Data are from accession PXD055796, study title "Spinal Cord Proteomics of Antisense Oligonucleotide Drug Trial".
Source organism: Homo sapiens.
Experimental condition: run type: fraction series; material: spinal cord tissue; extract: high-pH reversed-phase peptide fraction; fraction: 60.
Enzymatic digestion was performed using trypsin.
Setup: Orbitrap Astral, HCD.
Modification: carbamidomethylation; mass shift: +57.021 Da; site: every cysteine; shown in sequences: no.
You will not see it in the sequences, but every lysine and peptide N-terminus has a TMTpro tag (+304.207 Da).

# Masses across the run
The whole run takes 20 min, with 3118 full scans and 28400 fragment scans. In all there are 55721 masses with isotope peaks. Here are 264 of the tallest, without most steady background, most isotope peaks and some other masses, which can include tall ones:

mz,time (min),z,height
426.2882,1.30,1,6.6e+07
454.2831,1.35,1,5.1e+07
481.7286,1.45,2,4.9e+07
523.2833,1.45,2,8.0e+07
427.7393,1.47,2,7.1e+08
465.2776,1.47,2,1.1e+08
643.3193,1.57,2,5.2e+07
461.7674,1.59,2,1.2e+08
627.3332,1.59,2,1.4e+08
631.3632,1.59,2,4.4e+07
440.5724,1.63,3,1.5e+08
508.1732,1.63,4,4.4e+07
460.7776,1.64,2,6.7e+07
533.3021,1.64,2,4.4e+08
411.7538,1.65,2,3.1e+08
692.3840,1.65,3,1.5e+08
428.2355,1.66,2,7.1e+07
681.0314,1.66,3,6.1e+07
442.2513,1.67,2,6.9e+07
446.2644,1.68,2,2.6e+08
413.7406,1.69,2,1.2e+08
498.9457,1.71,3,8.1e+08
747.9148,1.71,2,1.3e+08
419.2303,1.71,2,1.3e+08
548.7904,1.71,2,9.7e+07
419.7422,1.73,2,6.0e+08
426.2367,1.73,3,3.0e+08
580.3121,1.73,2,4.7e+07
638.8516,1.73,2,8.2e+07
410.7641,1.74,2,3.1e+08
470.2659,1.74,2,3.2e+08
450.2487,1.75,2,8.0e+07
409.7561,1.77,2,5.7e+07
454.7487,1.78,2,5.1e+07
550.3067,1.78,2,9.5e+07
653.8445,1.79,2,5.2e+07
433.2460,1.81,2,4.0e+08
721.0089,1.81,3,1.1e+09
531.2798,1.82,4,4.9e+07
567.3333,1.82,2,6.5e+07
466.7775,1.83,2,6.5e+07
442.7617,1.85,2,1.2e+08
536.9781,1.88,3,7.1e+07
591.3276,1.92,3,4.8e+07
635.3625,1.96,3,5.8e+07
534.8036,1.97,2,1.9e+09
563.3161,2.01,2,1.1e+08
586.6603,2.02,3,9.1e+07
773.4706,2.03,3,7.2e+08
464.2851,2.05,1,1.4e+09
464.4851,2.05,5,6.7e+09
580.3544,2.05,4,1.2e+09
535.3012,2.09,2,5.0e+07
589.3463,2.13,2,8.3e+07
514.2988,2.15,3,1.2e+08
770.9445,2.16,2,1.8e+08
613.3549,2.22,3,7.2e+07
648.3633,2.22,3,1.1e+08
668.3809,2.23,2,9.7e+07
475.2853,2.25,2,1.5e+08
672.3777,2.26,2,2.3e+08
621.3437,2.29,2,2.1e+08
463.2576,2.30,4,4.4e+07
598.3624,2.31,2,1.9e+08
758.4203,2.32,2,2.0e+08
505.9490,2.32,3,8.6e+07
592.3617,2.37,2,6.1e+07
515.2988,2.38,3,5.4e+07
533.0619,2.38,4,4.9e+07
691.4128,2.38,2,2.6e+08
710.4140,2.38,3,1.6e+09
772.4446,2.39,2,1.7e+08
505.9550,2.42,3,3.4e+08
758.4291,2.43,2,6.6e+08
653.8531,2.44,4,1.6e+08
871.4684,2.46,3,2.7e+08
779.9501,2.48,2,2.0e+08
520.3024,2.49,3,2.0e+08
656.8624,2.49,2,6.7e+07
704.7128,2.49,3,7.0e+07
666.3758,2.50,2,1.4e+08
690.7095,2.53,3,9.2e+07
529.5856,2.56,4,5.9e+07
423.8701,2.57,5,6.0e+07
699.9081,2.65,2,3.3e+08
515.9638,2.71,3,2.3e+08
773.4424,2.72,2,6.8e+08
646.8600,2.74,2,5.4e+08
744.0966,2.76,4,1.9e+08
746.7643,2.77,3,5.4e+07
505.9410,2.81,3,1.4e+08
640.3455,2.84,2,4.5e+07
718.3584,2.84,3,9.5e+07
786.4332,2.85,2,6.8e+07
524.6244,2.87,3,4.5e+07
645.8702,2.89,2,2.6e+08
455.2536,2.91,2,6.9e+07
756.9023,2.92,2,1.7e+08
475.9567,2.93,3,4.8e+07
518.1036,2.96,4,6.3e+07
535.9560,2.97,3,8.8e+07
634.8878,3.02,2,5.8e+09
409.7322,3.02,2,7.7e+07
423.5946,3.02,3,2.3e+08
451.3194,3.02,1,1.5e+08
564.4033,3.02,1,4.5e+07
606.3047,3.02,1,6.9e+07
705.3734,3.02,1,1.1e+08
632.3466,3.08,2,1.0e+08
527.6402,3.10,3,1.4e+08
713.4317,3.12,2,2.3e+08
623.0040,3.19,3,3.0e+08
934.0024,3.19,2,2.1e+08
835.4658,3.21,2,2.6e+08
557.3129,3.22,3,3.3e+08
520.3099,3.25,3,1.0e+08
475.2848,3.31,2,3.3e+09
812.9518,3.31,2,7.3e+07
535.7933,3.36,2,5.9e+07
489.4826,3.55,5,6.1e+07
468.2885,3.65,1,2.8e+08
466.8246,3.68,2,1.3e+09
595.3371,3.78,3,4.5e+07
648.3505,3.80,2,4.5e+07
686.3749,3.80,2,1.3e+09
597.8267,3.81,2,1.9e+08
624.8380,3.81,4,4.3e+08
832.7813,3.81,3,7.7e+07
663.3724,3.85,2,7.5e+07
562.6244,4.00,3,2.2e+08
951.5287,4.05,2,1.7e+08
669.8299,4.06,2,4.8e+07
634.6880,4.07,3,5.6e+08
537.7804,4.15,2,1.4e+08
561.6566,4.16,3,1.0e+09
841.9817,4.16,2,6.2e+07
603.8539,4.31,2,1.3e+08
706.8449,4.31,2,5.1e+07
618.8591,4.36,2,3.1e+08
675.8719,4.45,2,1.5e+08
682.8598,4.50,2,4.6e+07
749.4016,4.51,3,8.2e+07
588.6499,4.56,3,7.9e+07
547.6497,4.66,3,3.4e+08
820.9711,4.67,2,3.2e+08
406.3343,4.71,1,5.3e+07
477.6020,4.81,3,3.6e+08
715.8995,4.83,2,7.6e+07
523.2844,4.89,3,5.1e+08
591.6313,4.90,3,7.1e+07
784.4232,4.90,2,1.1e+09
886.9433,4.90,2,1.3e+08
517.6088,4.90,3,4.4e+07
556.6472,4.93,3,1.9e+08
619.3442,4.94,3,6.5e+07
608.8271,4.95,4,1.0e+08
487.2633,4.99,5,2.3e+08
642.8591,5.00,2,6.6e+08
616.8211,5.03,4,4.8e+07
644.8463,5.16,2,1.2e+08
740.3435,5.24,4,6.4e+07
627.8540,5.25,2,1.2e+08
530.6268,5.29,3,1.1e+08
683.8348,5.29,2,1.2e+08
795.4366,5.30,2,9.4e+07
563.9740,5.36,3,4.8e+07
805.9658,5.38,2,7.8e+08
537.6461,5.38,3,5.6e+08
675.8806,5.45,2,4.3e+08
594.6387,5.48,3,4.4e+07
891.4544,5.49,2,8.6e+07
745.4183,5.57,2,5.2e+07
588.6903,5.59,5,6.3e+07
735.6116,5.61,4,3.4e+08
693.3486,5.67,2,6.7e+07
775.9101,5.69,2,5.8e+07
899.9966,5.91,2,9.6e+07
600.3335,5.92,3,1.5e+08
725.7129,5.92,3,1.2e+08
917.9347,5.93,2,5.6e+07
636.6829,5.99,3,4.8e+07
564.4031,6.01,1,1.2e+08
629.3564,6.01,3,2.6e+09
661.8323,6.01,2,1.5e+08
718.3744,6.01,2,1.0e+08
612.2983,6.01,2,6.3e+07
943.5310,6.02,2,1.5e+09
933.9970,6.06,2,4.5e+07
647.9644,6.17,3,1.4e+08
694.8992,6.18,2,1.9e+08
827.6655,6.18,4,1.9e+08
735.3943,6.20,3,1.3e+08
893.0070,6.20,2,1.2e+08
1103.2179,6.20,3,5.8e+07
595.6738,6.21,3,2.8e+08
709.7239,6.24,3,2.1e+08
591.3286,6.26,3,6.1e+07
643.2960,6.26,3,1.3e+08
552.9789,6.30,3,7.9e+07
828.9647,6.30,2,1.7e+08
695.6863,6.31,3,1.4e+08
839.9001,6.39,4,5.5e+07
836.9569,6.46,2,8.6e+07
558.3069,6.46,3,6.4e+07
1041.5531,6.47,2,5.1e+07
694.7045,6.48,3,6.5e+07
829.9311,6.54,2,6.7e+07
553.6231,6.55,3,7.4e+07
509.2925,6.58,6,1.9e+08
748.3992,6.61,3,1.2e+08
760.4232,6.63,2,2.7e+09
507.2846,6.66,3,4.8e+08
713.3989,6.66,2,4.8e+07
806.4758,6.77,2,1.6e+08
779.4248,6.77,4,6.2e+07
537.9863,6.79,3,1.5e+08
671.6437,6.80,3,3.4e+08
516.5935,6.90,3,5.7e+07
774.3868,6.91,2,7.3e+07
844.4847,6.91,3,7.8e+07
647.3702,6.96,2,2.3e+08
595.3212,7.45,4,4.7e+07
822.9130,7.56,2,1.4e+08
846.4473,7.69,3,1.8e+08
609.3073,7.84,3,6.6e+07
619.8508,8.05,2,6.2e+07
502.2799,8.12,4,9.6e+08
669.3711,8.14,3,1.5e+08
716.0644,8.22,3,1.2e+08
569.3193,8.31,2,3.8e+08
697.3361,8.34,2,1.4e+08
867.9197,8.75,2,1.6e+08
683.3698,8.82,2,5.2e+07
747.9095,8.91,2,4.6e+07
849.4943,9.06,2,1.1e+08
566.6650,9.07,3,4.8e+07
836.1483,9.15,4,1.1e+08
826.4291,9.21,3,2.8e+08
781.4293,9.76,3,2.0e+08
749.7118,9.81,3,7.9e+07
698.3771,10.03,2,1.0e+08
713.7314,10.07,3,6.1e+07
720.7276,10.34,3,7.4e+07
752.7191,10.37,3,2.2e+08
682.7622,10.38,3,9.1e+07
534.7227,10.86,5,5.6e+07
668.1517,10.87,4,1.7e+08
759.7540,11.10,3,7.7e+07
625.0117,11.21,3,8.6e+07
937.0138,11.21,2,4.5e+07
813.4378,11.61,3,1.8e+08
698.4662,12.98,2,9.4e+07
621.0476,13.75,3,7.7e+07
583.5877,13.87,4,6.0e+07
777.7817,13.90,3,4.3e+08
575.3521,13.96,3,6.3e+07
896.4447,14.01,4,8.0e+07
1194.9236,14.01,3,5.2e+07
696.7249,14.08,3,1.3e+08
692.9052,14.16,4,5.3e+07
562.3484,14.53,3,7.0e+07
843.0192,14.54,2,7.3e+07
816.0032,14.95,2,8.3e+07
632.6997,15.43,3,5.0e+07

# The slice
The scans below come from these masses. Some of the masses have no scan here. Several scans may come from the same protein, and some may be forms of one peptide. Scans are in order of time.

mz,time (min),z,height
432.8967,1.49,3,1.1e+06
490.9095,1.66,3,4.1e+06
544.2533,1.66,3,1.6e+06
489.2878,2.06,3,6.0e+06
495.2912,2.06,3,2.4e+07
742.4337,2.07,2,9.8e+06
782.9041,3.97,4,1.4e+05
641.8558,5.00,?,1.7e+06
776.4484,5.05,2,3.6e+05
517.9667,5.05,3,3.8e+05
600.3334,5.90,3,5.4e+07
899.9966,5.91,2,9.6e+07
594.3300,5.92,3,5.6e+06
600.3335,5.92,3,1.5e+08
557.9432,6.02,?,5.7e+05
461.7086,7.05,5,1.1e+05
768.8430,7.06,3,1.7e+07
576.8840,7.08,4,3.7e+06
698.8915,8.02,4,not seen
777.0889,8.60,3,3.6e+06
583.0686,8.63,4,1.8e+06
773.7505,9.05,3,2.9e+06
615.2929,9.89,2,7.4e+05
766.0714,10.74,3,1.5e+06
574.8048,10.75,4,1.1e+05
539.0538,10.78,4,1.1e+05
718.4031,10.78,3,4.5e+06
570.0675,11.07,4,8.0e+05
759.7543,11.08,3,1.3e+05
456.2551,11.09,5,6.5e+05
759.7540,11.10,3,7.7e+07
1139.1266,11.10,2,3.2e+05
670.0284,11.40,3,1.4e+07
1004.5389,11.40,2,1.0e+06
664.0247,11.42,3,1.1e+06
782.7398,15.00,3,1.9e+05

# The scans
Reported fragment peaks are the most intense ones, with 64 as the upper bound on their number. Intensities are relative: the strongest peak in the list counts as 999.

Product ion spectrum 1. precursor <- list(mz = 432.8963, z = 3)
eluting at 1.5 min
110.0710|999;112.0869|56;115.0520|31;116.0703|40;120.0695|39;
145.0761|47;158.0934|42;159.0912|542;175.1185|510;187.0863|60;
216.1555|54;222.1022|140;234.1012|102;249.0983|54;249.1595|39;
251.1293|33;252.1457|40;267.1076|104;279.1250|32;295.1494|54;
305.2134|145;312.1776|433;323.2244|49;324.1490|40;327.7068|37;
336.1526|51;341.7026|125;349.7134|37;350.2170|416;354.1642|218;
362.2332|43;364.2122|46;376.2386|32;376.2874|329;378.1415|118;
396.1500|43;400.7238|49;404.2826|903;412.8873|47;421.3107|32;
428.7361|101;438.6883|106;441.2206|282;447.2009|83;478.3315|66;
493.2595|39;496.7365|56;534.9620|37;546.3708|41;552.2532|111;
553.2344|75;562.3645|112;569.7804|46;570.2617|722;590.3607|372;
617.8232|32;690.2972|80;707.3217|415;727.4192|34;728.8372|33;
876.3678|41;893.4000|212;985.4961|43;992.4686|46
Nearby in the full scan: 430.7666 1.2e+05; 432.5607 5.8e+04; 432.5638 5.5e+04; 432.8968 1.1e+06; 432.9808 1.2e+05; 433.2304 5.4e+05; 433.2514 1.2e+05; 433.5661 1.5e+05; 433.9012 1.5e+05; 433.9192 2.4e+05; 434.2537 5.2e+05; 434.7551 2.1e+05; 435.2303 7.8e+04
Leading candidate: VWHEEHR 99%
Source protein: Moesin (MSN, P26038)
Ions assigned: 110.0710 is imm H, 404.2826 is b1, 570.2617 is y4, 159.0912 is imm W, 175.1185 is y1, 312.1776 is y2, 707.3217 is y5, 590.3607 is b2, 376.2874 is a1, 441.2206 is y3, 354.1642 is y5 2+, 893.4000 is y6, 305.2134 is tag ion, 378.1415 is int HEE-H2O, 562.3645 is a2, 552.2532 is y4-H2O, 438.6883 is y6-NH3 2+, 267.1076 is int HE, 428.7361 is b4 2+, 447.2009 is y6 2+, 690.2972 is y5-NH3, 553.2344 is y4-NH3, 112.0869 is imm R-NH3, 249.0983 is int HE-H2O, 295.1494 is y2-NH3, 364.2122 is b3 2+, 396.1500 is int HEE, 985.4961 is b5, 158.0934 is y1-NH3, 876.3678 is y6-NH3, 493.2595 is b5 2+, 727.4192 is b3

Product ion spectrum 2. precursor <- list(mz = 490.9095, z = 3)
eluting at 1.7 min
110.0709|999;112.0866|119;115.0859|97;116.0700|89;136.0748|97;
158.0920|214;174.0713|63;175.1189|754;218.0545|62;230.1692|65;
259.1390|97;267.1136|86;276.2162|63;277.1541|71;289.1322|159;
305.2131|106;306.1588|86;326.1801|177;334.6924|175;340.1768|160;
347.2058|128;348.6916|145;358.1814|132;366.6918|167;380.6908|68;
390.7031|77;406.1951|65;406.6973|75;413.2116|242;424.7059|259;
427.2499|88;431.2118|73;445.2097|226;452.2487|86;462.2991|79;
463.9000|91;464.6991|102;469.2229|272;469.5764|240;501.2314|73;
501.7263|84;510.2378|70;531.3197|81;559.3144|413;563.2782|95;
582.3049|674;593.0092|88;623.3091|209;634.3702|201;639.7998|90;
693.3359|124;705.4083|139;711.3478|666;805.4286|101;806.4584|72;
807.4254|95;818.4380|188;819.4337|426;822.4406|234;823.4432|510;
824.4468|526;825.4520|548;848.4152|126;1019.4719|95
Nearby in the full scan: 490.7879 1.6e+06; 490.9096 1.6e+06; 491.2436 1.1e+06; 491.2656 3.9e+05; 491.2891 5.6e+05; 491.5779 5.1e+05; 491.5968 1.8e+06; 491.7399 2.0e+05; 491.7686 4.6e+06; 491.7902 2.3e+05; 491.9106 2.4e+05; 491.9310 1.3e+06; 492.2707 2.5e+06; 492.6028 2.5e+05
Leading candidate: M(ox)GNHELYMR 99%
Source protein: Moesin (MSN, P26038) (or a close relative)
Ions assigned: 110.0709 is imm H, 175.1189 is y1, 582.3049 is y4, 711.3478 is y5, 559.3144 is b3-CH4SO, 469.2229 is y3, 424.7059 is y6 2+, 469.5764 is precursor-CH4SO 3+, 445.2097 is b5 2+, 158.0920 is y1-NH3, 623.3091 is b3, 289.1322 is y2-NH3, 848.4152 is y6, 693.3359 is y5-H2O, 112.0866 is imm R-NH3, 305.2131 is tag ion, 136.0748 is imm Y, 1019.4719 is y8, 639.7998 is b8-H2O 2+, 306.1588 is y2, 452.2487 is b1, 501.7263 is y8-NH3 2+, 501.2314 is y8-H2O 2+, 277.1541 is int LY, 510.2378 is y8 2+, 380.6908 is b4 2+, 406.1951 is int ELY

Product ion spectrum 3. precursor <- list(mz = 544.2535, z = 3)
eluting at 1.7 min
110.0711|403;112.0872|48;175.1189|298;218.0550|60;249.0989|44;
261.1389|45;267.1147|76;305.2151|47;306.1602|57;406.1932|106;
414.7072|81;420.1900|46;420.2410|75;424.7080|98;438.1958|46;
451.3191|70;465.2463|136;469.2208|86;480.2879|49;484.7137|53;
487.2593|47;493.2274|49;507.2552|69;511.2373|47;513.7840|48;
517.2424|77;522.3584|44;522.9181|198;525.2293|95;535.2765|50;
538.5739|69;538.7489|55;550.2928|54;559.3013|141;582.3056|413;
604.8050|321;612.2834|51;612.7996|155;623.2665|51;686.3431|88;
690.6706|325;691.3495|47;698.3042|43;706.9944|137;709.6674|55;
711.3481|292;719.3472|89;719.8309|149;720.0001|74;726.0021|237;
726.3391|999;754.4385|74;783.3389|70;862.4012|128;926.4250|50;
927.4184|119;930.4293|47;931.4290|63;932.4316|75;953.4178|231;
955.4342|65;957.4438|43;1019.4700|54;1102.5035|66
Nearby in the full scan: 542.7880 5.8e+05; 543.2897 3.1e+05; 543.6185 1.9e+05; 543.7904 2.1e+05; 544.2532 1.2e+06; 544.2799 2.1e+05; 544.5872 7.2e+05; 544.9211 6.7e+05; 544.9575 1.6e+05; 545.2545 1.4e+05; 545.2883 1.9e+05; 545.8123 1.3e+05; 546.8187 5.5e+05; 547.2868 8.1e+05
Compared with scan 2, the neutral mass is about 160.03 Da heavier. The two peak together, so the shorter may have broken off the longer in the ion source. Shared peaks include scan 2's y1, y2, y3, y4, y5, y6 2+ and y8. Moved by the same mass, divided by the ion's charge: scan 2's b1 to 612.2834 (b2 here), b3 to 783.3389 (b4 here), b5 2+ to 525.2293 (b6 2+ here).
Leading candidate: CM(ox)GNHELYMR 99%
Source protein: Moesin (MSN, P26038) (or a close relative)
Ions assigned: 582.3056 is y4, 110.0711 is imm H, 175.1189 is y1, 711.3481 is y5, 522.9181 is precursor-CH4SO 3+, 465.2463 is b1, 424.7080 is y6 2+, 525.2293 is b6 2+, 719.3472 is b4-CH4SO, 469.2208 is y3, 783.3389 is b4, 538.5739 is precursor-NH3 3+, 1102.5035 is y9-CH4SO, 306.1602 is y2, 1019.4700 is y8, 612.2834 is b2, 112.0872 is imm R-NH3, 305.2151 is tag ion

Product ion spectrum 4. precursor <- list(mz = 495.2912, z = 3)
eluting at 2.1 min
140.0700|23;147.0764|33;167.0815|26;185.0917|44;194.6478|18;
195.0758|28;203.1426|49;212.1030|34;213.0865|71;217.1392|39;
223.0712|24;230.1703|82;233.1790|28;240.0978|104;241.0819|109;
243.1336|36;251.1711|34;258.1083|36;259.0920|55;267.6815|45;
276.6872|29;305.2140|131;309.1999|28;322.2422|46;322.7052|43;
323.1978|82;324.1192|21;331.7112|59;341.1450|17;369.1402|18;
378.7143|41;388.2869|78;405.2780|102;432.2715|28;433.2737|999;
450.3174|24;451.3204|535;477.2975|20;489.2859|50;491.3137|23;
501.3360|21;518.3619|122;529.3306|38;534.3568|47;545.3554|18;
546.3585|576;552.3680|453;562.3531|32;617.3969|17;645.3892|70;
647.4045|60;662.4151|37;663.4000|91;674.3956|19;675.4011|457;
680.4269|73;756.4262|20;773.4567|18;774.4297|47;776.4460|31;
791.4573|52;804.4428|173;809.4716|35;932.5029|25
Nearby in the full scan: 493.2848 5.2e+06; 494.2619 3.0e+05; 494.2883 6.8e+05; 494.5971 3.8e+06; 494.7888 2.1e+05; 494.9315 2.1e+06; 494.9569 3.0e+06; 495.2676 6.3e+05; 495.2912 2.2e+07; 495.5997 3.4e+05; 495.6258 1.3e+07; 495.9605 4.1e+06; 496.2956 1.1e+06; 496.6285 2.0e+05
Leading candidate: QIEEQTK 99%
Source protein: Moesin (MSN, P26038)
Ions assigned: 433.2737 is b1, 546.3585 is b2, 451.3204 is y1, 675.4011 is b3, 552.3680 is y2, 804.4428 is b4, 305.2140 is tag ion, 518.3619 is a2, 241.0819 is int EE-H2O, 240.0978 is int EQ-H2O, 405.2780 is a1, 663.4000 is y3-NH3, 680.4269 is y3, 647.4045 is a3, 331.7112 is y3-H2O 2+, 259.0920 is int EE, 791.4573 is y4-H2O, 489.2859 is precursor-H2O 3+, 534.3568 is y2-H2O, 267.6815 is y2-H2O 2+, 529.3306 is b2-NH3, 662.4151 is y3-H2O, 243.1336 is int IE, 258.1083 is int EQ, 809.4716 is y4, 776.4460 is a4, 276.6872 is y2 2+, 932.5029 is b5

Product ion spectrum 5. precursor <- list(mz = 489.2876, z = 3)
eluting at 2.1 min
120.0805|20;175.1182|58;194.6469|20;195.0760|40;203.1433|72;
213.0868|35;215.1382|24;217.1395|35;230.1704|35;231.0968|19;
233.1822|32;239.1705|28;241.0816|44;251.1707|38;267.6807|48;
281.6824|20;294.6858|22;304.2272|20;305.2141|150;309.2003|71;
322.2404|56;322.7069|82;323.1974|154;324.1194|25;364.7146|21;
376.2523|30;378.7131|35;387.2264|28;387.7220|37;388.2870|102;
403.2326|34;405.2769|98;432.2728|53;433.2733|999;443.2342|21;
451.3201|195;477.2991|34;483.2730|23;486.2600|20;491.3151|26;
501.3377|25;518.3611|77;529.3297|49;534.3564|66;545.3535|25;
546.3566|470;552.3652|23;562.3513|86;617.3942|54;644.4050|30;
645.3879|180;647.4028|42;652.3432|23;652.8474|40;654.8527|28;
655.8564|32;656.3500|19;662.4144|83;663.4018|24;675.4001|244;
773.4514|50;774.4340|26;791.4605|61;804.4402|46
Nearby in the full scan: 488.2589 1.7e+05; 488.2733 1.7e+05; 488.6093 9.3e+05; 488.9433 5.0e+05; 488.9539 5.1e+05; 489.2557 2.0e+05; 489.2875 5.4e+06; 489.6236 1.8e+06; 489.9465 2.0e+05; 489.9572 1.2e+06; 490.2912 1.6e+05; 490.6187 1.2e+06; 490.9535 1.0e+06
Against scan 4, this peptide measures about 18.01 Da lighter. Shared peaks include that scan's b1, b2, b3, b4 and y1. Shifted by that mass, divided by the ion's charge: that scan's y2 to 534.3564, y2 2+ to 267.6807, y3 to 662.4144, y4 to 791.4605.
Leading candidate: QIEEQT(-h2o)K 90%
Source protein: Moesin (MSN, P26038)
Ions assigned: 433.2733 is b1, 546.3566 is b2, 675.4001 is b3, 451.3201 is y1, 645.3879 is y3-NH3, 323.1974 is y3-NH3 2+, 305.2141 is tag ion, 405.2769 is a1, 662.4144 is y3, 322.7069 is y3-H2O 2+, 518.3611 is a2, 534.3564 is y2, 791.4605 is y4, 773.4514 is y4-H2O, 529.3297 is b2-NH3, 267.6807 is y2 2+, 804.4402 is b4, 647.4028 is a3, 387.7220 is y4-NH3 2+, 644.4050 is y3-H2O, 387.2264 is y4-H2O 2+, 774.4340 is y4-NH3

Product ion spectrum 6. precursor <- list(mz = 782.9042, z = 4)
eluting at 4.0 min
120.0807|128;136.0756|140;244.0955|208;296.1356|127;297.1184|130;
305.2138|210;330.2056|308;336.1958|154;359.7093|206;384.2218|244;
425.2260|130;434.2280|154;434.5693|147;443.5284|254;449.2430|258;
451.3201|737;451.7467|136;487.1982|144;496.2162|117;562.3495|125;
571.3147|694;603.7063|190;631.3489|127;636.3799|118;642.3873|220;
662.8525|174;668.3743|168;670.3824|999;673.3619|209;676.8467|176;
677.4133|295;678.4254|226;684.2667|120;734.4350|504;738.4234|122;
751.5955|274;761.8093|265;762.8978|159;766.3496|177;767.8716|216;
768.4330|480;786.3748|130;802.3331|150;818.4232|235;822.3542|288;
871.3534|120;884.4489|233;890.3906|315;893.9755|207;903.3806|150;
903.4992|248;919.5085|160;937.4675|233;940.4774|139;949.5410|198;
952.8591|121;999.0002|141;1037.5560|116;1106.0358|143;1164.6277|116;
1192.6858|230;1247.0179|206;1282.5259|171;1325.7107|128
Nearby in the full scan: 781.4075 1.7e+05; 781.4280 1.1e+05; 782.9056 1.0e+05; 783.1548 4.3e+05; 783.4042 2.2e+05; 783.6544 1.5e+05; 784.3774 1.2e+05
Leading candidate: EHVPVTPQCTLSDQNAQGQGPEK 90%
Source protein: Tyrosine-protein phosphatase non-receptor type 13 (PTPN13, Q12923)
Ions assigned: 670.3824 is b3, 451.3201 is y1, 571.3147 is b2, 734.4350 is y4, 330.2056 is y3-H2O 2+, 677.4133 is y3, 384.2218 is b4 2+, 818.4232 is b12-H2O 2+, 642.3873 is a3, 305.2138 is tag ion, 949.5410 is b6-H2O, 676.8467 is b9 2+, 919.5085 is y6, 487.1982 is int TPQC, 451.7467 is y6-NH3 2+, 562.3495 is y2-H2O

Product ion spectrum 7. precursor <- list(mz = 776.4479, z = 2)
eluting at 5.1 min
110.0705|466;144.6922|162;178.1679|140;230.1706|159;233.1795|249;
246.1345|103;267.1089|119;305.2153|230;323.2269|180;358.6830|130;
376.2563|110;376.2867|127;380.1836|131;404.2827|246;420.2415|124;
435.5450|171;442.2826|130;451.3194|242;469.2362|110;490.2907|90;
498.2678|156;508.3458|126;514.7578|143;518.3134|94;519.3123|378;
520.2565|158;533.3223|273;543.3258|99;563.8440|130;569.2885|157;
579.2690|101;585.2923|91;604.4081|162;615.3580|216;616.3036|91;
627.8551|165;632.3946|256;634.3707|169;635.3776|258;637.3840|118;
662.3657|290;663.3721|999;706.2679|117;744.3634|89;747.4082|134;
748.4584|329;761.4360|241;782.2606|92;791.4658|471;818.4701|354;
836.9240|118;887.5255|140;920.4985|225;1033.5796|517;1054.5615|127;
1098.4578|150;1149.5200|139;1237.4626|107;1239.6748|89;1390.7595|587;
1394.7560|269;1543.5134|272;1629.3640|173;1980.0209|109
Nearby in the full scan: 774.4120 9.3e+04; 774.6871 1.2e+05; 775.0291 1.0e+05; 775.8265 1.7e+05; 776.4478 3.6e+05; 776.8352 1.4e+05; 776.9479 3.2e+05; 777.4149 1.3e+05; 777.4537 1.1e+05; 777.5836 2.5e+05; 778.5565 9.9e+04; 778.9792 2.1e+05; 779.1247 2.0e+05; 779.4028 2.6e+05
Leading candidate: VDIEGPEGK 99%
Source protein: Neuroblast differentiation-associated protein AHNAK (AHNAK, Q09666)
Ions assigned: 1033.5796 is y7, 791.4658 is y5, 519.3123 is b2, 818.4701 is b5, 632.3946 is b3, 404.2827 is b1, 451.3194 is y1, 761.4360 is b4, 305.2153 is tag ion, 920.4985 is y6, 604.4081 is a3, 376.2867 is a1, 508.3458 is y2, 637.3840 is y3

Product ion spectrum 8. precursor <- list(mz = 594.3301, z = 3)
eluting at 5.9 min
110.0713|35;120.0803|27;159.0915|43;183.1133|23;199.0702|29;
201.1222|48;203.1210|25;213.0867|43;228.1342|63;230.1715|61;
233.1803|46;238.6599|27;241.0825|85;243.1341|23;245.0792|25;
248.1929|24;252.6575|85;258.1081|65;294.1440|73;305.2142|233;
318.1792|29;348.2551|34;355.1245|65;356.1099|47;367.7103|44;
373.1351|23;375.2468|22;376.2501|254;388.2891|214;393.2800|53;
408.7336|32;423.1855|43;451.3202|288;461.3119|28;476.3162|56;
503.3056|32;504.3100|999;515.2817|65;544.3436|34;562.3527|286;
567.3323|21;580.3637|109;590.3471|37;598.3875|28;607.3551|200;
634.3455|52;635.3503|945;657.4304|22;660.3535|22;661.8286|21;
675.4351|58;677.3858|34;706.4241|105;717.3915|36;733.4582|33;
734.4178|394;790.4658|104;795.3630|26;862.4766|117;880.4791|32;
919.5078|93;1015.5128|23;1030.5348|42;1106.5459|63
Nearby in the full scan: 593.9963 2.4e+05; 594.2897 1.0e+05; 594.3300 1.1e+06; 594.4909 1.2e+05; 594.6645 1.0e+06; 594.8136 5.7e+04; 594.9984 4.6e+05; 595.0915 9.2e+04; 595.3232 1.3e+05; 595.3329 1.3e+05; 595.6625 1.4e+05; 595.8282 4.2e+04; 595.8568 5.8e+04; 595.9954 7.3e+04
Leading candidate: AQMVQEDLE(-h2o)K 90%
Source protein: Moesin (MSN, P26038)
Ions assigned: 504.3100 is b2, 635.3503 is b3, 734.4178 is b4, 451.3202 is y1, 562.3527 is y2, 376.2501 is b1, 305.2142 is tag ion, 607.3551 is a3, 862.4766 is b5, 706.4241 is a4, 790.4658 is y4, 919.5078 is y5, 355.1245 is int QED-H2O, 515.2817 is y6-H2O 2+, 258.1081 is int QE, 228.1342 is int VQ, 1106.5459 is b7, 675.4351 is y3, 476.3162 is a2, 1030.5348 is y6-NH3, 717.3915 is b4-NH3, 348.2551 is a1, 544.3436 is y2-H2O, 373.1351 is int QED, 657.4304 is y3-H2O

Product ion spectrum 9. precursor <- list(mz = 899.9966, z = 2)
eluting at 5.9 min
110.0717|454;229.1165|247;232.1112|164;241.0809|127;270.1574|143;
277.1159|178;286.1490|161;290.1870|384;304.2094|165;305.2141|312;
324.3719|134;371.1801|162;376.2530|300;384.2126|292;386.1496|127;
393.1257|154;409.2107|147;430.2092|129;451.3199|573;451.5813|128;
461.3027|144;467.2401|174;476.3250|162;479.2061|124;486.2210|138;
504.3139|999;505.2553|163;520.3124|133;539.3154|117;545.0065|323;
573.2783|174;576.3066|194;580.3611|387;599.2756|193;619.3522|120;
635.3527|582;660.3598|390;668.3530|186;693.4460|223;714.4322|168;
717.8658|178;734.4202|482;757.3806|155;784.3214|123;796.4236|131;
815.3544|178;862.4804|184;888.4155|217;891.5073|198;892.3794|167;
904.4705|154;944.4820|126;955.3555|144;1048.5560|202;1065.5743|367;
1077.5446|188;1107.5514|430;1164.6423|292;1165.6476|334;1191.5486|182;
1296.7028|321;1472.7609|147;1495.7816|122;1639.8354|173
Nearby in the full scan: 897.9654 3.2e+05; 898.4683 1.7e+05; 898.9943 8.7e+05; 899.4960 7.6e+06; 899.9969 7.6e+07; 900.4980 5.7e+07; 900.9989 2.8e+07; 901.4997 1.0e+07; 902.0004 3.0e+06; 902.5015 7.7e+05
Relative to scan 8, the neutral mass is about 18.01 Da heavier. Shared peaks include that scan's b1, b2, b3, b4, b5 and y1. Moved by the same mass: scan 8's y2 to 580.3611, y3 to 693.4460.
Leading candidate: AQMVQEDLEK 99%
Source protein: Moesin (MSN, P26038)
Ions assigned: 504.3139 is b2, 635.3527 is b3, 451.3199 is y1, 734.4202 is b4, 580.3611 is y2, 1065.5743 is y6, 1165.6476 is y7 13C, 305.2141 is tag ion, 376.2530 is b1, 1164.6423 is y7, 693.4460 is y3, 1048.5560 is y6-NH3, 862.4804 is b5, 486.2210 is int QEDL

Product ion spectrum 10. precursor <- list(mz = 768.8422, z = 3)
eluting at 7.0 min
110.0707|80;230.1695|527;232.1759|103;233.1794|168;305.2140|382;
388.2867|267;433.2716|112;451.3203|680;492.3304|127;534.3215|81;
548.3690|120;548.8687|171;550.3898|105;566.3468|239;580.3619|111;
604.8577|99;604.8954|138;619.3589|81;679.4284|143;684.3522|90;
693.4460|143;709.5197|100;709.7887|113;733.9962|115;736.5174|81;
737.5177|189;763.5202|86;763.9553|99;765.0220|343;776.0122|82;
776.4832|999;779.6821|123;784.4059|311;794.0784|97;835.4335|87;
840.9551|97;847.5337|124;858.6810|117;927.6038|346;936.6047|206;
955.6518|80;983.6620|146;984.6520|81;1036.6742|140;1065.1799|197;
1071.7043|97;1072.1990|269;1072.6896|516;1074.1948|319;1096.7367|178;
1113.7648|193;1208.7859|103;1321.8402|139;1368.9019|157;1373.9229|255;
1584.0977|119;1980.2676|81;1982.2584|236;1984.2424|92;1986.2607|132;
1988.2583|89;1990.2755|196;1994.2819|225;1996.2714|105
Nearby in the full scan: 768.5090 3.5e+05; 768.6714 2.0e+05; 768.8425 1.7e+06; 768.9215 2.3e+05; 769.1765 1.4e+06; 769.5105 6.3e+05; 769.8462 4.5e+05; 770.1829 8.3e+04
Leading candidate: KFVIKPIDK 99%
Source protein: Moesin (MSN, P26038) (or a close relative)
Ions assigned: 776.4832 is y4, 451.3203 is y1, 305.2140 is tag ion, 927.6038 is b8 2+, 765.0220 is b5 2+, 566.3468 is y2, 737.5177 is b1, 1096.7367 is b4, 548.8687 is b4 2+, 983.6620 is b3, 679.4284 is y3, 604.8954 is y5 2+, 492.3304 is b3 2+, 1208.7859 is y5, 709.5197 is a1, 955.6518 is a3

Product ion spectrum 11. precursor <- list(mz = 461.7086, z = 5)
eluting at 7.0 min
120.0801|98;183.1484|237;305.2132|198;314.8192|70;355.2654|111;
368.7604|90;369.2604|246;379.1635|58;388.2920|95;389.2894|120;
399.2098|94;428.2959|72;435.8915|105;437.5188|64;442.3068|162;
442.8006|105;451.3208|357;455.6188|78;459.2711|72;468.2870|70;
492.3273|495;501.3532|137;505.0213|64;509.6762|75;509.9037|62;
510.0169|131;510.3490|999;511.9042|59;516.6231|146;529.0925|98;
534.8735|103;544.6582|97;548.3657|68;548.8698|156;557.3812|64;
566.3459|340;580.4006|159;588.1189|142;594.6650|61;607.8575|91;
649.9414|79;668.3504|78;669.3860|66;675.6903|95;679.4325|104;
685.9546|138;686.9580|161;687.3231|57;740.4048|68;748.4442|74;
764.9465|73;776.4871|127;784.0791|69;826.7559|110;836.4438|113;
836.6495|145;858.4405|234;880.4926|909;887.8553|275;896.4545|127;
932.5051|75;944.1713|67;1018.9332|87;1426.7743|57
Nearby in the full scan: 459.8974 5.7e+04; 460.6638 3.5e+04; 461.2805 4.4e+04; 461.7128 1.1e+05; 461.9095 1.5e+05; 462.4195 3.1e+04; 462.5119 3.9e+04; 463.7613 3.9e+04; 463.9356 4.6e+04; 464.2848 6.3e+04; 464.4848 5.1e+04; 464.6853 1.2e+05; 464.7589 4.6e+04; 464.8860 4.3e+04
Same neutral mass as scan 10, in a different charge state and at about the same time. Shared peaks include scan 10's b3 2+, b4 2+, y1, y2, y3 and y4.
Leading candidate: KFVIKPIDK 99%
Source protein: Moesin (MSN, P26038) (or a close relative)
Ions assigned: 510.3490 is b5 3+, 492.3273 is b3 2+, 451.3208 is y1, 566.3459 is y2, 369.2604 is b1 2+, 305.2132 is tag ion, 580.4006 is b7 3+, 548.8698 is b4 2+, 776.4871 is y4, 442.8006 is b2 2+, 679.4325 is y3, 120.0801 is imm F

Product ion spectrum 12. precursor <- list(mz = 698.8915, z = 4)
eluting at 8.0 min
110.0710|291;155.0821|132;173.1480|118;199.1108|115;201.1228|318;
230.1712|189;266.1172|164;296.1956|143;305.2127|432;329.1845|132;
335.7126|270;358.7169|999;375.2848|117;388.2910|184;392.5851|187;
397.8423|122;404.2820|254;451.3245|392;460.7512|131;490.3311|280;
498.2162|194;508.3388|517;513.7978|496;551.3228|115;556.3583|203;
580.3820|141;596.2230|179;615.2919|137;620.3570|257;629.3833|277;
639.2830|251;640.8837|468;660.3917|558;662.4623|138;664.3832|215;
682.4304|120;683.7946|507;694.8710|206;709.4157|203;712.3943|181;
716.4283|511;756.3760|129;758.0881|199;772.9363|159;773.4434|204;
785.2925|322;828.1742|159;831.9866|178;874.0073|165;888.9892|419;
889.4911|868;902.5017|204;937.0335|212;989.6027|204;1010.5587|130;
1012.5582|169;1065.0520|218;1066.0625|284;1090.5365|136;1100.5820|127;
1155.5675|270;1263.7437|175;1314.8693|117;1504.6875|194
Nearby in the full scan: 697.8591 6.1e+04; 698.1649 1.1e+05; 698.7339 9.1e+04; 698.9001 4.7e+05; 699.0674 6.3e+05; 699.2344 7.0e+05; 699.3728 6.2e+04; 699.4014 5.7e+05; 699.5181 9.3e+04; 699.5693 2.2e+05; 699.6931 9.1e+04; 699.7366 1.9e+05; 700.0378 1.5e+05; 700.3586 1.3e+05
Relative to scan 7, this peptide measures about 1240.66 Da heavier. Recurring here: scan 7's b1, y1 and y2.
Leading candidate: VESDLKGPEVDIEGPE(-h2o)GK 85%; or other 15%
Source protein: Neuroblast differentiation-associated protein AHNAK (AHNAK, Q09666)
Ions assigned: 358.7169 is y4 2+, 889.4911 is b11 2+, 660.3917 is b7-H2O 2+, 508.3388 is y2, 716.4283 is y4, 640.8837 is b6 2+, 305.2127 is tag ion, 451.3245 is y1, 490.3311 is y2-H2O, 620.3570 is b3, 404.2820 is b1, 937.0335 is b12-H2O 2+, 902.5017 is y6, 773.4434 is y5, 709.4157 is b8-NH3 2+, 831.9866 is b10 2+, 1263.7437 is b6-NH3, 1010.5587 is b13 2+

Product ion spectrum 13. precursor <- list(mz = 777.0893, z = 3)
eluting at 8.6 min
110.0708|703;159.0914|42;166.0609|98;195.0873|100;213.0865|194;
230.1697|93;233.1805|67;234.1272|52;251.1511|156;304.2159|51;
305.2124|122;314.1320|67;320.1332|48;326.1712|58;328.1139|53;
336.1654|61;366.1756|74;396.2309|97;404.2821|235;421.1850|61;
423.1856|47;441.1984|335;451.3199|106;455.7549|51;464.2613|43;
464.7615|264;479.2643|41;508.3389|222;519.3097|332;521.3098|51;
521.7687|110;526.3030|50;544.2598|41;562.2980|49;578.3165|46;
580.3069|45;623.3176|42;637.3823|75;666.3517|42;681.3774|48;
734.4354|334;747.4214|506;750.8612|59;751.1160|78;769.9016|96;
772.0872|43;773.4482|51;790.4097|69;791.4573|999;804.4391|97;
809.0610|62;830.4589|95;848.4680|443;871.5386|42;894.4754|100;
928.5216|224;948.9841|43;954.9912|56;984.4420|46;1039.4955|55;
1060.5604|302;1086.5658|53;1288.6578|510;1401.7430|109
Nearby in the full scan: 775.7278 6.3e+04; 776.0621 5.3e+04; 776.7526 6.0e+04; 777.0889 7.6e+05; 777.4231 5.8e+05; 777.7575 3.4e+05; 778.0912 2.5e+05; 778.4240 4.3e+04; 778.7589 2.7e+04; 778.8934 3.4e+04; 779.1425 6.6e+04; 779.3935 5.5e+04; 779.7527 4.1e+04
Leading candidate: VDIDTPDIDIHGPEGK 99%
Source protein: Neuroblast differentiation-associated protein AHNAK (AHNAK, Q09666)
Ions assigned: 791.4573 is y5, 110.0708 is imm H, 1288.6578 is b9, 747.4214 is b4, 848.4680 is b5, 441.1984 is int PDID, 734.4354 is y4, 519.3097 is b2, 464.7615 is y6 2+, 404.2821 is b1, 928.5216 is y6, 508.3389 is y2, 213.0865 is int PD, 251.1511 is int IH, 305.2124 is tag ion, 1401.7430 is b10, 451.3199 is y1, 195.0873 is int HG, 396.2309 is y5 2+, 769.9016 is b11 2+, 830.4589 is b5-H2O, 637.3823 is y3, 366.1756 is int DIH, 314.1320 is int DTP, 421.1850 is int HGPE, 326.1712 is int PDI, 455.7549 is y6-H2O 2+, 773.4482 is y5-H2O, 479.2643 is int IDIH

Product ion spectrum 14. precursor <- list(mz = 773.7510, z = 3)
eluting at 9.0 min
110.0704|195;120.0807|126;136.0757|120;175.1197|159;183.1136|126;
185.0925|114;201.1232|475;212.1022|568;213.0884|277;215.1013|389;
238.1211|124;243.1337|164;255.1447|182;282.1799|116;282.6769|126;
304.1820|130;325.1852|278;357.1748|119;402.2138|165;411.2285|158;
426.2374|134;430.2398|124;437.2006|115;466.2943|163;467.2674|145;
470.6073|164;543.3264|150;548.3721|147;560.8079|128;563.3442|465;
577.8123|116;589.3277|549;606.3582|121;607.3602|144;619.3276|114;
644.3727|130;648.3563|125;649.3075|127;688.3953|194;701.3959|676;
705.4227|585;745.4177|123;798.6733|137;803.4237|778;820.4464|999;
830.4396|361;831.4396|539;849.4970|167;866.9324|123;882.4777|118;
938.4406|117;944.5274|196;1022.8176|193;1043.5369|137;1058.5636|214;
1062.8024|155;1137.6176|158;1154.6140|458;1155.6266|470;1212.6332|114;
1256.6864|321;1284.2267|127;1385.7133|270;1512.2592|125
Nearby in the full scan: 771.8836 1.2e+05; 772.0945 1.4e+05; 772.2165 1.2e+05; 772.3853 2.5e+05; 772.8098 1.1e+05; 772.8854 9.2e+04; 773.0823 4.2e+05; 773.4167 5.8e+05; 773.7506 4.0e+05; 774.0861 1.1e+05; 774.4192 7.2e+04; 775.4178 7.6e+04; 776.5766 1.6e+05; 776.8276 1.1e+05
Leading candidate: GSRVDIETPNLEGTLTGPR as its M+3 isotope 65%; or GSRVDIETPN(deam)LEGTLTGPR as its M+2 isotope 20%; or other 15%
Either deamidation, or the instrument picked a heavier isotope.
Source protein: Neuroblast differentiation-associated protein AHNAK (AHNAK, Q09666), if the peptide is right
Ions assigned (top candidate): 701.3959 is y7, 831.4396 is y8 13C, 1155.6266 is y11 13C, 1154.6140 is y11, 830.4396 is y8, 255.1447 is y2-NH3, 175.1197 is y1, 543.3264 is y5, 644.3727 is y6, 430.2398 is y4, 577.8123 is y11 2+, 619.3276 is y12-H2O 2+

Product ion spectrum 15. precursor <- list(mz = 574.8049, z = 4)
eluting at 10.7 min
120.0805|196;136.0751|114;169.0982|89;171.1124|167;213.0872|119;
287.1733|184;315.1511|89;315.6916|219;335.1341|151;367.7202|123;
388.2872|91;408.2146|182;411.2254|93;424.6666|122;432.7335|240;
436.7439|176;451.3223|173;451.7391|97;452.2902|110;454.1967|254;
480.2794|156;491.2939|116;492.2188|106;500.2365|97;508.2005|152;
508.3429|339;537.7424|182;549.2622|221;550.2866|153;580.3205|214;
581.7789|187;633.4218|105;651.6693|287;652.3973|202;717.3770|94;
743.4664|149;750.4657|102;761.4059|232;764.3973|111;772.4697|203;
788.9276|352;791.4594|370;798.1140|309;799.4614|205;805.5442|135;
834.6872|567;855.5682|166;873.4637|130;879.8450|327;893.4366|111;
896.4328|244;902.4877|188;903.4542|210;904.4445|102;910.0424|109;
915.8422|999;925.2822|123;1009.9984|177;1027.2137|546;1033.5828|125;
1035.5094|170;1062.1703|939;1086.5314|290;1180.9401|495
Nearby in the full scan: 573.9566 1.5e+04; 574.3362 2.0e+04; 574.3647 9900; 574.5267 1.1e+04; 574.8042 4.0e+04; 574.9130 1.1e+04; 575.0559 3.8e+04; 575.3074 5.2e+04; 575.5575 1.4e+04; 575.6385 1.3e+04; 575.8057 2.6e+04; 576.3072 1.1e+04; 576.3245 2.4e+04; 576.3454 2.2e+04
Leading candidate: MDVNVGDIDIEGPEGK 90%
Source protein: Neuroblast differentiation-associated protein AHNAK (AHNAK, Q09666)
Ions assigned: 791.4594 is y5, 508.3429 is y2, 903.4542 is b6-NH3, 902.4877 is b6-H2O, 451.3223 is y1, 1035.5094 is b7, 873.4637 is y14 2+, 1033.5828 is y7, 367.7202 is y4 2+, 764.3973 is b4, 717.3770 is y11 2+

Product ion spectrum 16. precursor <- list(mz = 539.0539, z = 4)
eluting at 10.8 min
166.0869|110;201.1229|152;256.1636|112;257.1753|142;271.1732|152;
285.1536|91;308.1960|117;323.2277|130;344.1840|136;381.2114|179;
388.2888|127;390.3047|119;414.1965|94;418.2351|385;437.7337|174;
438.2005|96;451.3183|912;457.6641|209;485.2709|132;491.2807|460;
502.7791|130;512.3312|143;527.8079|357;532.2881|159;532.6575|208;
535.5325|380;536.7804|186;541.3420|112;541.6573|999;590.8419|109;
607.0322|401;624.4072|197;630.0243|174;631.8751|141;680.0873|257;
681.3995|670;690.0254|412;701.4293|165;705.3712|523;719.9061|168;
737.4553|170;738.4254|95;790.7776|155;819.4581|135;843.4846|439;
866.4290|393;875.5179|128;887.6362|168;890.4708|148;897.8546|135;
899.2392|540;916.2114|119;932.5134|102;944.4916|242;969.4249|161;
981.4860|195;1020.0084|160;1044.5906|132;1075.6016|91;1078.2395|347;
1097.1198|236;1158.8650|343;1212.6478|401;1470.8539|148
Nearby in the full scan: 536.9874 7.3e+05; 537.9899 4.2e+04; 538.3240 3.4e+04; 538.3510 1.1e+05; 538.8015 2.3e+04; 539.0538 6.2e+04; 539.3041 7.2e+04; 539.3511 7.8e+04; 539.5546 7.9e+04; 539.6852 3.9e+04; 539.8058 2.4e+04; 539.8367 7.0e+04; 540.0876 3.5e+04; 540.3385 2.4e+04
Leading candidate: GEVDVSLANVEGDLK 90%
Source protein: Neuroblast differentiation-associated protein AHNAK (AHNAK, Q09666)
Ions assigned: 451.3183 is y1, 705.3712 is b4, 491.2807 is b2, 631.8751 is y9 2+, 1075.6016 is b8

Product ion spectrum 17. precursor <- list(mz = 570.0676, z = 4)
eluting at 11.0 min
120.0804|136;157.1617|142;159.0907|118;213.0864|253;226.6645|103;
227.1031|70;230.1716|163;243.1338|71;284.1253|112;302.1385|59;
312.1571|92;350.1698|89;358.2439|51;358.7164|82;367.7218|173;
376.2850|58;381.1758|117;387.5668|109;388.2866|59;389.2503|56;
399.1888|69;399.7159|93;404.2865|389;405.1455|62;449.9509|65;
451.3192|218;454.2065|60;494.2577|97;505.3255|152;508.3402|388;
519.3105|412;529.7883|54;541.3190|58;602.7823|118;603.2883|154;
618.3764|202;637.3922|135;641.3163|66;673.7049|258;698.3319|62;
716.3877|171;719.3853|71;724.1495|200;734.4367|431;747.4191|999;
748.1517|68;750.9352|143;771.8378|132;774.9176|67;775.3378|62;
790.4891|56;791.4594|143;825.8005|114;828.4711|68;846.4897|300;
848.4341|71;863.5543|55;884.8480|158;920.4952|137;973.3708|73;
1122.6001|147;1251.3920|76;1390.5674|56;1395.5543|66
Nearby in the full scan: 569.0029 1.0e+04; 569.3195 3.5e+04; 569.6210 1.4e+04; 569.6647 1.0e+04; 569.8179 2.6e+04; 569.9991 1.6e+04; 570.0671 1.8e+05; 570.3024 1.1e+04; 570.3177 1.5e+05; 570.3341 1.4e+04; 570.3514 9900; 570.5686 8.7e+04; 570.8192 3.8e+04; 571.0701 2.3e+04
Leading candidate: VDVEVPDVSLEGPEGK 99%
Source protein: Neuroblast differentiation-associated protein AHNAK (AHNAK, Q09666)
Ions assigned: 747.4191 is b4, 734.4367 is y4, 519.3105 is b2, 404.2865 is b1, 508.3402 is y2, 846.4897 is b5, 213.0864 is int PD, 451.3192 is y1, 618.3764 is b3, 367.7218 is y4 2+, 716.3877 is y11 2+, 791.4594 is y5, 920.4952 is y6, 637.3922 is y3, 284.1253 is int EGP, 312.1571 is int VPD, 358.7164 is y4-H2O 2+, 243.1338 is int LE, 227.1031 is int PE, 399.1888 is int PDVS, 828.4711 is b5-H2O, 641.3163 is int PDVSLE, 376.2850 is a1

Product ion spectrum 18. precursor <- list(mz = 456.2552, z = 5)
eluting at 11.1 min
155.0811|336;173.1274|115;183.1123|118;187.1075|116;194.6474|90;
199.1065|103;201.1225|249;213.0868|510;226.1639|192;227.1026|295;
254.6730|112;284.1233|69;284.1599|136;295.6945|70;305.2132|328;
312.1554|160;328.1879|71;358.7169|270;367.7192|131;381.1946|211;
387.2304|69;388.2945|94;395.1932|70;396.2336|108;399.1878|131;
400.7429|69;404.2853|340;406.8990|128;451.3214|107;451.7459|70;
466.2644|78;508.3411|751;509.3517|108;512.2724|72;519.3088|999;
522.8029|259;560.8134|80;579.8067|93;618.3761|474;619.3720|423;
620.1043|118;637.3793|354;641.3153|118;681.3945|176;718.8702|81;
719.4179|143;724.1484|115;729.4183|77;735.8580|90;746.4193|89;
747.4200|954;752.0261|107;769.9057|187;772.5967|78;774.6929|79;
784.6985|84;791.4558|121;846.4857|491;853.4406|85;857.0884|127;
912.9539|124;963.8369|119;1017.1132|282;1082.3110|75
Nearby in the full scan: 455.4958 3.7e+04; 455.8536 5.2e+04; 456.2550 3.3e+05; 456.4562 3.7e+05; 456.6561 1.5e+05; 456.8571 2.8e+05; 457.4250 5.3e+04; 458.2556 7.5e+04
The same neutral mass as scan 17, in a different charge state and at about the same time. Shared peaks include scan 17's b3, b4, b5, y1, y2, y3, y4 2+ and y5.
Leading candidate: VDVEVPDVSLEGPEGK 99%
Source protein: Neuroblast differentiation-associated protein AHNAK (AHNAK, Q09666)
Ions assigned: 519.3088 is b2, 747.4200 is b4, 508.3411 is y2, 213.0868 is int PD, 846.4857 is b5, 618.3761 is b3, 619.3720 is y3-H2O, 637.3793 is y3, 404.2853 is b1, 155.0811 is int GP, 305.2132 is tag ion, 227.1026 is int PE, 358.7169 is y4-H2O 2+, 201.1225 is int SL, 226.1639 is y1 2+, 312.1554 is int VPD, 399.1878 is int PDVS, 367.7192 is y4 2+, 791.4558 is y5, 641.3153 is int PDVSLE, 183.1123 is int SL-H2O, 187.1075 is int VS, 173.1274 is int SL-CO, 254.6730 is y2 2+, 396.2336 is y5 2+, 451.3214 is y1, 199.1065 is int PE-CO, 560.8134 is y8 2+, 729.4183 is b4-H2O, 512.2724 is int PDVSL, 328.1879 is int VEV, 451.7459 is y6-H2O 2+, 284.1233 is int EGP, 387.2304 is y5-H2O 2+

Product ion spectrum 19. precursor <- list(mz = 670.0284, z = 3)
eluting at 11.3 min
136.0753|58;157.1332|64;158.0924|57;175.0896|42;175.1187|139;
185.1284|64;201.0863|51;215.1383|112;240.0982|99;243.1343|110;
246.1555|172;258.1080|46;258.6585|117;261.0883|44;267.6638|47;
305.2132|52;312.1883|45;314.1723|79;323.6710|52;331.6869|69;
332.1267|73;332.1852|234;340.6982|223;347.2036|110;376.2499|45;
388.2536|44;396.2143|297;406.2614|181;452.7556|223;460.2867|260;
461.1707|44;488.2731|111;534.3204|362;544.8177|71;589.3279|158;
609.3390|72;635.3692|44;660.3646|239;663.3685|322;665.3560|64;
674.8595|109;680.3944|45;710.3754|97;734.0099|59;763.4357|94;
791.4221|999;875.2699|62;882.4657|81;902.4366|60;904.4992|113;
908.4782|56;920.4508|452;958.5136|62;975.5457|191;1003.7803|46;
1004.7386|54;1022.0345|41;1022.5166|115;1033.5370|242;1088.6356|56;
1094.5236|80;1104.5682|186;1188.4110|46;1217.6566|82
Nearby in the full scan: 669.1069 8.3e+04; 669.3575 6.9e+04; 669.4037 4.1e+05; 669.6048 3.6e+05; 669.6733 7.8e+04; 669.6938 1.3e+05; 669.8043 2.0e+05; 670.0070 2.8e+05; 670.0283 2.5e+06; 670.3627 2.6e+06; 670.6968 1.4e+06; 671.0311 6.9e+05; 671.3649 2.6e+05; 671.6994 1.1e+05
Leading candidate: TQEQLALEMAELTAR 99%
Source protein: Moesin (MSN, P26038)
Ions assigned: 791.4221 is b4, 920.4508 is y8, 534.3204 is b2, 663.3685 is b3, 396.2143 is y7 2+, 460.2867 is y4, 1033.5370 is y9, 660.3646 is y6, 975.5457 is b6, 1104.5682 is y10, 406.2614 is b1, 246.1555 is y2, 589.3279 is y5, 175.1187 is y1, 904.4992 is b5, 215.1383 is int LT, 243.1343 is int LE, 347.2036 is y3, 240.0982 is int QE-H2O, 1217.6566 is b8, 314.1723 is int ALE, 332.1267 is int EMA, 609.3390 is y11 2+, 185.1284 is int LA, 157.1332 is int LA-CO, 958.5136 is b6-NH3, 902.4366 is y8-H2O, 158.0924 is y1-NH3, 1088.6356 is b7, 305.2132 is tag ion, 201.0863 is int AE, 258.1080 is int QE, 261.0883 is int EM, 635.3692 is a3, 461.1707 is int EMAE

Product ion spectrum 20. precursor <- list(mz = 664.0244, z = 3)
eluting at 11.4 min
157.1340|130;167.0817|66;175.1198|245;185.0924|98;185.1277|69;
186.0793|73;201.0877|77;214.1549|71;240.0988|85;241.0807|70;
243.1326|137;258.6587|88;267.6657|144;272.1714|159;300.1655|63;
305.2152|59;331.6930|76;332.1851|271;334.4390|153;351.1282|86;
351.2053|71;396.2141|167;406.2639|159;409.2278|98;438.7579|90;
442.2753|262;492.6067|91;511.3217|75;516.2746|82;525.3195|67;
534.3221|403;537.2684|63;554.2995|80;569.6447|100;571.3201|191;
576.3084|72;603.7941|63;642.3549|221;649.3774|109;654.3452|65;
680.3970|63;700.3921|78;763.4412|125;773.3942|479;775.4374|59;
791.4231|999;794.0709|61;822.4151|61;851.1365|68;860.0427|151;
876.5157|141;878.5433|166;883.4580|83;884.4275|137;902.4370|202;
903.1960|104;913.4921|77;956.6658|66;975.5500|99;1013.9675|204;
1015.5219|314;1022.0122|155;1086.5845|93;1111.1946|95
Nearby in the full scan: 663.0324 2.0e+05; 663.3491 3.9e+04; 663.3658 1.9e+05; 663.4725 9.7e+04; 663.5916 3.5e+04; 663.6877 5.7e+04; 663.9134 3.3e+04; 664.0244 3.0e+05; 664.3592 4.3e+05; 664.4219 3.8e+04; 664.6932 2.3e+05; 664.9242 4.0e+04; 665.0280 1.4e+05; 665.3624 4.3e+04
Relative to scan 19, this peptide measures about 18.01 Da lighter. Shared peaks include scan 19's b1, b2, b4, b6 and y1. Moved by the same mass: scan 19's y4 to 442.2753, y5 to 571.3201, y6 to 642.3549, y8 to 902.4370, y9 to 1015.5219.
Leading candidate: TQEQLALEMAELT(-h2o)AR 85%; or other 15%
Source protein: Moesin (MSN, P26038)
Ions assigned: 791.4231 is b4, 773.3942 is y7, 534.3221 is b2, 1015.5219 is y9, 442.2753 is y4, 175.1198 is y1, 642.3549 is y6, 902.4370 is y8, 571.3201 is y5, 406.2639 is b1, 884.4275 is y8-H2O, 243.1326 is int LE, 157.1340 is int LA-CO, 975.5500 is b6, 554.2995 is y5-NH3, 201.0877 is int AE, 185.1277 is int LA, 305.2152 is tag ion

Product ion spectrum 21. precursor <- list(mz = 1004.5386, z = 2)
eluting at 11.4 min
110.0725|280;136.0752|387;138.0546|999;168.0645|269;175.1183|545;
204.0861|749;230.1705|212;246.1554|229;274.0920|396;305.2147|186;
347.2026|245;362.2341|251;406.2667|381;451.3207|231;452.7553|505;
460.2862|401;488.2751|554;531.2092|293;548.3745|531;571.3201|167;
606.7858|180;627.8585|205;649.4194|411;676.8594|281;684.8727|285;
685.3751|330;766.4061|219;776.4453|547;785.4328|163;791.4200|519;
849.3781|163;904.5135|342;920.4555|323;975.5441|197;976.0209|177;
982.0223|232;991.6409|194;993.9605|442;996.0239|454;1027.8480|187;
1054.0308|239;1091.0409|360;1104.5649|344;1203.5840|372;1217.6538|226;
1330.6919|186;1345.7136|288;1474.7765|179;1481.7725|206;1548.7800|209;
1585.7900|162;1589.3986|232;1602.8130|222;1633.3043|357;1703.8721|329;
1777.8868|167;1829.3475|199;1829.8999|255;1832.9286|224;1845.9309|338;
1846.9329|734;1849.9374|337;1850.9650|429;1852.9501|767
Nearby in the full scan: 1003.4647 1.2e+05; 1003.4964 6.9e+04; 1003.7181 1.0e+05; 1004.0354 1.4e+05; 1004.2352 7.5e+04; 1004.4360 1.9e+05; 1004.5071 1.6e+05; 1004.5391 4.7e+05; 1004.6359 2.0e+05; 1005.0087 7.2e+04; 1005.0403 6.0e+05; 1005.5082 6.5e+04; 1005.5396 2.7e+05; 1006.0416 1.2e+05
The same neutral mass as scan 19, at another charge and at about the same time. Shared peaks include that scan's b6, b8, y1, y2, y3, y4, y8 and y10.
Leading candidate: TQEQLALEMAELTAR 99%
Source protein: Moesin (MSN, P26038)
Ions assigned: 175.1183 is y1, 791.4200 is b4, 996.0239 is precursor-NH3 2+, 460.2862 is y4, 406.2667 is b1, 1104.5649 is y10, 904.5135 is b5, 920.4555 is y8, 1345.7136 is y12, 347.2026 is y3, 246.1554 is y2, 1217.6538 is b8, 1602.8130 is y14, 1548.7800 is b11, 975.5441 is b6, 1330.6919 is b9-H2O, 305.2147 is tag ion, 1474.7765 is y13, 571.3201 is y5-H2O, 1585.7900 is y14-NH3

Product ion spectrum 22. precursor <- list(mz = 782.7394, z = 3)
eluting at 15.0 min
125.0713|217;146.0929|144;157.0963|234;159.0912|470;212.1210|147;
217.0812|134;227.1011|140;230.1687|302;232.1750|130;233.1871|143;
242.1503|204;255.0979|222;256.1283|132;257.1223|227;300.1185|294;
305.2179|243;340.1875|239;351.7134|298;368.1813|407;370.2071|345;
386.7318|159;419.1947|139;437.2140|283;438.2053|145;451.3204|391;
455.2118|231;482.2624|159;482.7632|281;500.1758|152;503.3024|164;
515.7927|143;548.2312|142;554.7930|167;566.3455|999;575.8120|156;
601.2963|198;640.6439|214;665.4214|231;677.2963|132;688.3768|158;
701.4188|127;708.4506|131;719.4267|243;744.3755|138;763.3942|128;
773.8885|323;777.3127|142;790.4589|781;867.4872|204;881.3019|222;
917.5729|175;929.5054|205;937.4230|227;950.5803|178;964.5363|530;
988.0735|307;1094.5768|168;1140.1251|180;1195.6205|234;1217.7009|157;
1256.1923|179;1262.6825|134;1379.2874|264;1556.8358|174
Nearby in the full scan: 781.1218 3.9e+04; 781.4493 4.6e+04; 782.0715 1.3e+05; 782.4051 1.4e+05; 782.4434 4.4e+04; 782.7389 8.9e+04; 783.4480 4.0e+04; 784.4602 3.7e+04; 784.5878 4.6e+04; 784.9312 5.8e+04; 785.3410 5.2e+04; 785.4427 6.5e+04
Leading candidate: none found

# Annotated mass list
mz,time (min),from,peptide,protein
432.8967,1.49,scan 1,VWHEEHR,MSN
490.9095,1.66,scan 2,M(ox)GNHELYMR,MSN (or a close relative)
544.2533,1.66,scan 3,CM(ox)GNHELYMR,MSN (or a close relative)
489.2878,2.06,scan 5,QIEEQT(-h2o)K,MSN
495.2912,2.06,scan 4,QIEEQTK,MSN
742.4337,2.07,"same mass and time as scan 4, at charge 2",QIEEQTK,MSN
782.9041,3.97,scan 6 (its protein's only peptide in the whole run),EHVPVTPQCTLSDQNAQGQGPEK,PTPN13 (rests on one peptide)
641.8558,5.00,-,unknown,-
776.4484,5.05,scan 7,VDIEGPEGK,AHNAK
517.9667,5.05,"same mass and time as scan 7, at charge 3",VDIEGPEGK,AHNAK
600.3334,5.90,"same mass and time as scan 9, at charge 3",AQMVQEDLEK,MSN
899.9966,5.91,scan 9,AQMVQEDLEK,MSN
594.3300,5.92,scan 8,AQMVQEDLE(-h2o)K,MSN
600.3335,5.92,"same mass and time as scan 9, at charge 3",AQMVQEDLEK,MSN
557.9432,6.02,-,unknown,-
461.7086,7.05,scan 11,KFVIKPIDK,MSN (or a close relative)
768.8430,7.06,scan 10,KFVIKPIDK,MSN (or a close relative)
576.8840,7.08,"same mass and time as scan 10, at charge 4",KFVIKPIDK,MSN (or a close relative)
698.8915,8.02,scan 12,VESDLKGPEVDIEGPE(-h2o)GK,AHNAK
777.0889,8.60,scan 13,VDIDTPDIDIHGPEGK,AHNAK
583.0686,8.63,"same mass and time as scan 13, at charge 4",VDIDTPDIDIHGPEGK,AHNAK
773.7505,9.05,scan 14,GSRVDIETPNLEGTLTGPR as its M+3 isotope (uncertain),"AHNAK, if the peptide is right"
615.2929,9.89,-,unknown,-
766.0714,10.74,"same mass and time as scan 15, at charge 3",MDVNVGDIDIEGPEGK,AHNAK
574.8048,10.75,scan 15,MDVNVGDIDIEGPEGK,AHNAK
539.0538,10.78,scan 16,GEVDVSLANVEGDLK,AHNAK
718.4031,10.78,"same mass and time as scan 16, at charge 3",GEVDVSLANVEGDLK,AHNAK
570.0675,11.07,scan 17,VDVEVPDVSLEGPEGK,AHNAK
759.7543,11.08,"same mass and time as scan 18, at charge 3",VDVEVPDVSLEGPEGK,AHNAK
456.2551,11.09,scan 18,VDVEVPDVSLEGPEGK,AHNAK
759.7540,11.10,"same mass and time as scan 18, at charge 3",VDVEVPDVSLEGPEGK,AHNAK
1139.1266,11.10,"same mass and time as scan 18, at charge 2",VDVEVPDVSLEGPEGK,AHNAK
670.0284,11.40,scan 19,TQEQLALEMAELTAR,MSN
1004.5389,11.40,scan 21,TQEQLALEMAELTAR,MSN
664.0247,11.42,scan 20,TQEQLALEMAELT(-h2o)AR,MSN
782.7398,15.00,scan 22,unknown,-

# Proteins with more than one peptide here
- Scans 1, 2, 3, 4, 5, 8, 9, 10, 11, 19, 20 and 21: 7 peptides of Moesin (MSN, P26038). These scans cover residues 174-180, 254-262, 284-293, 353-359, 413-427 and 449-458 of its 577 residues. 3 of the peptides could also come from a close relative.
- Scans 7, 12, 13, 15, 16, 17 and 18: 6 peptides of Neuroblast differentiation-associated protein AHNAK (AHNAK, Q09666). These scans cover residues 1290-1305, 1620-1635, 3235-3249, 4096-4111 and 4484-4501 of its 5890 residues. Scan 14 may belong here too.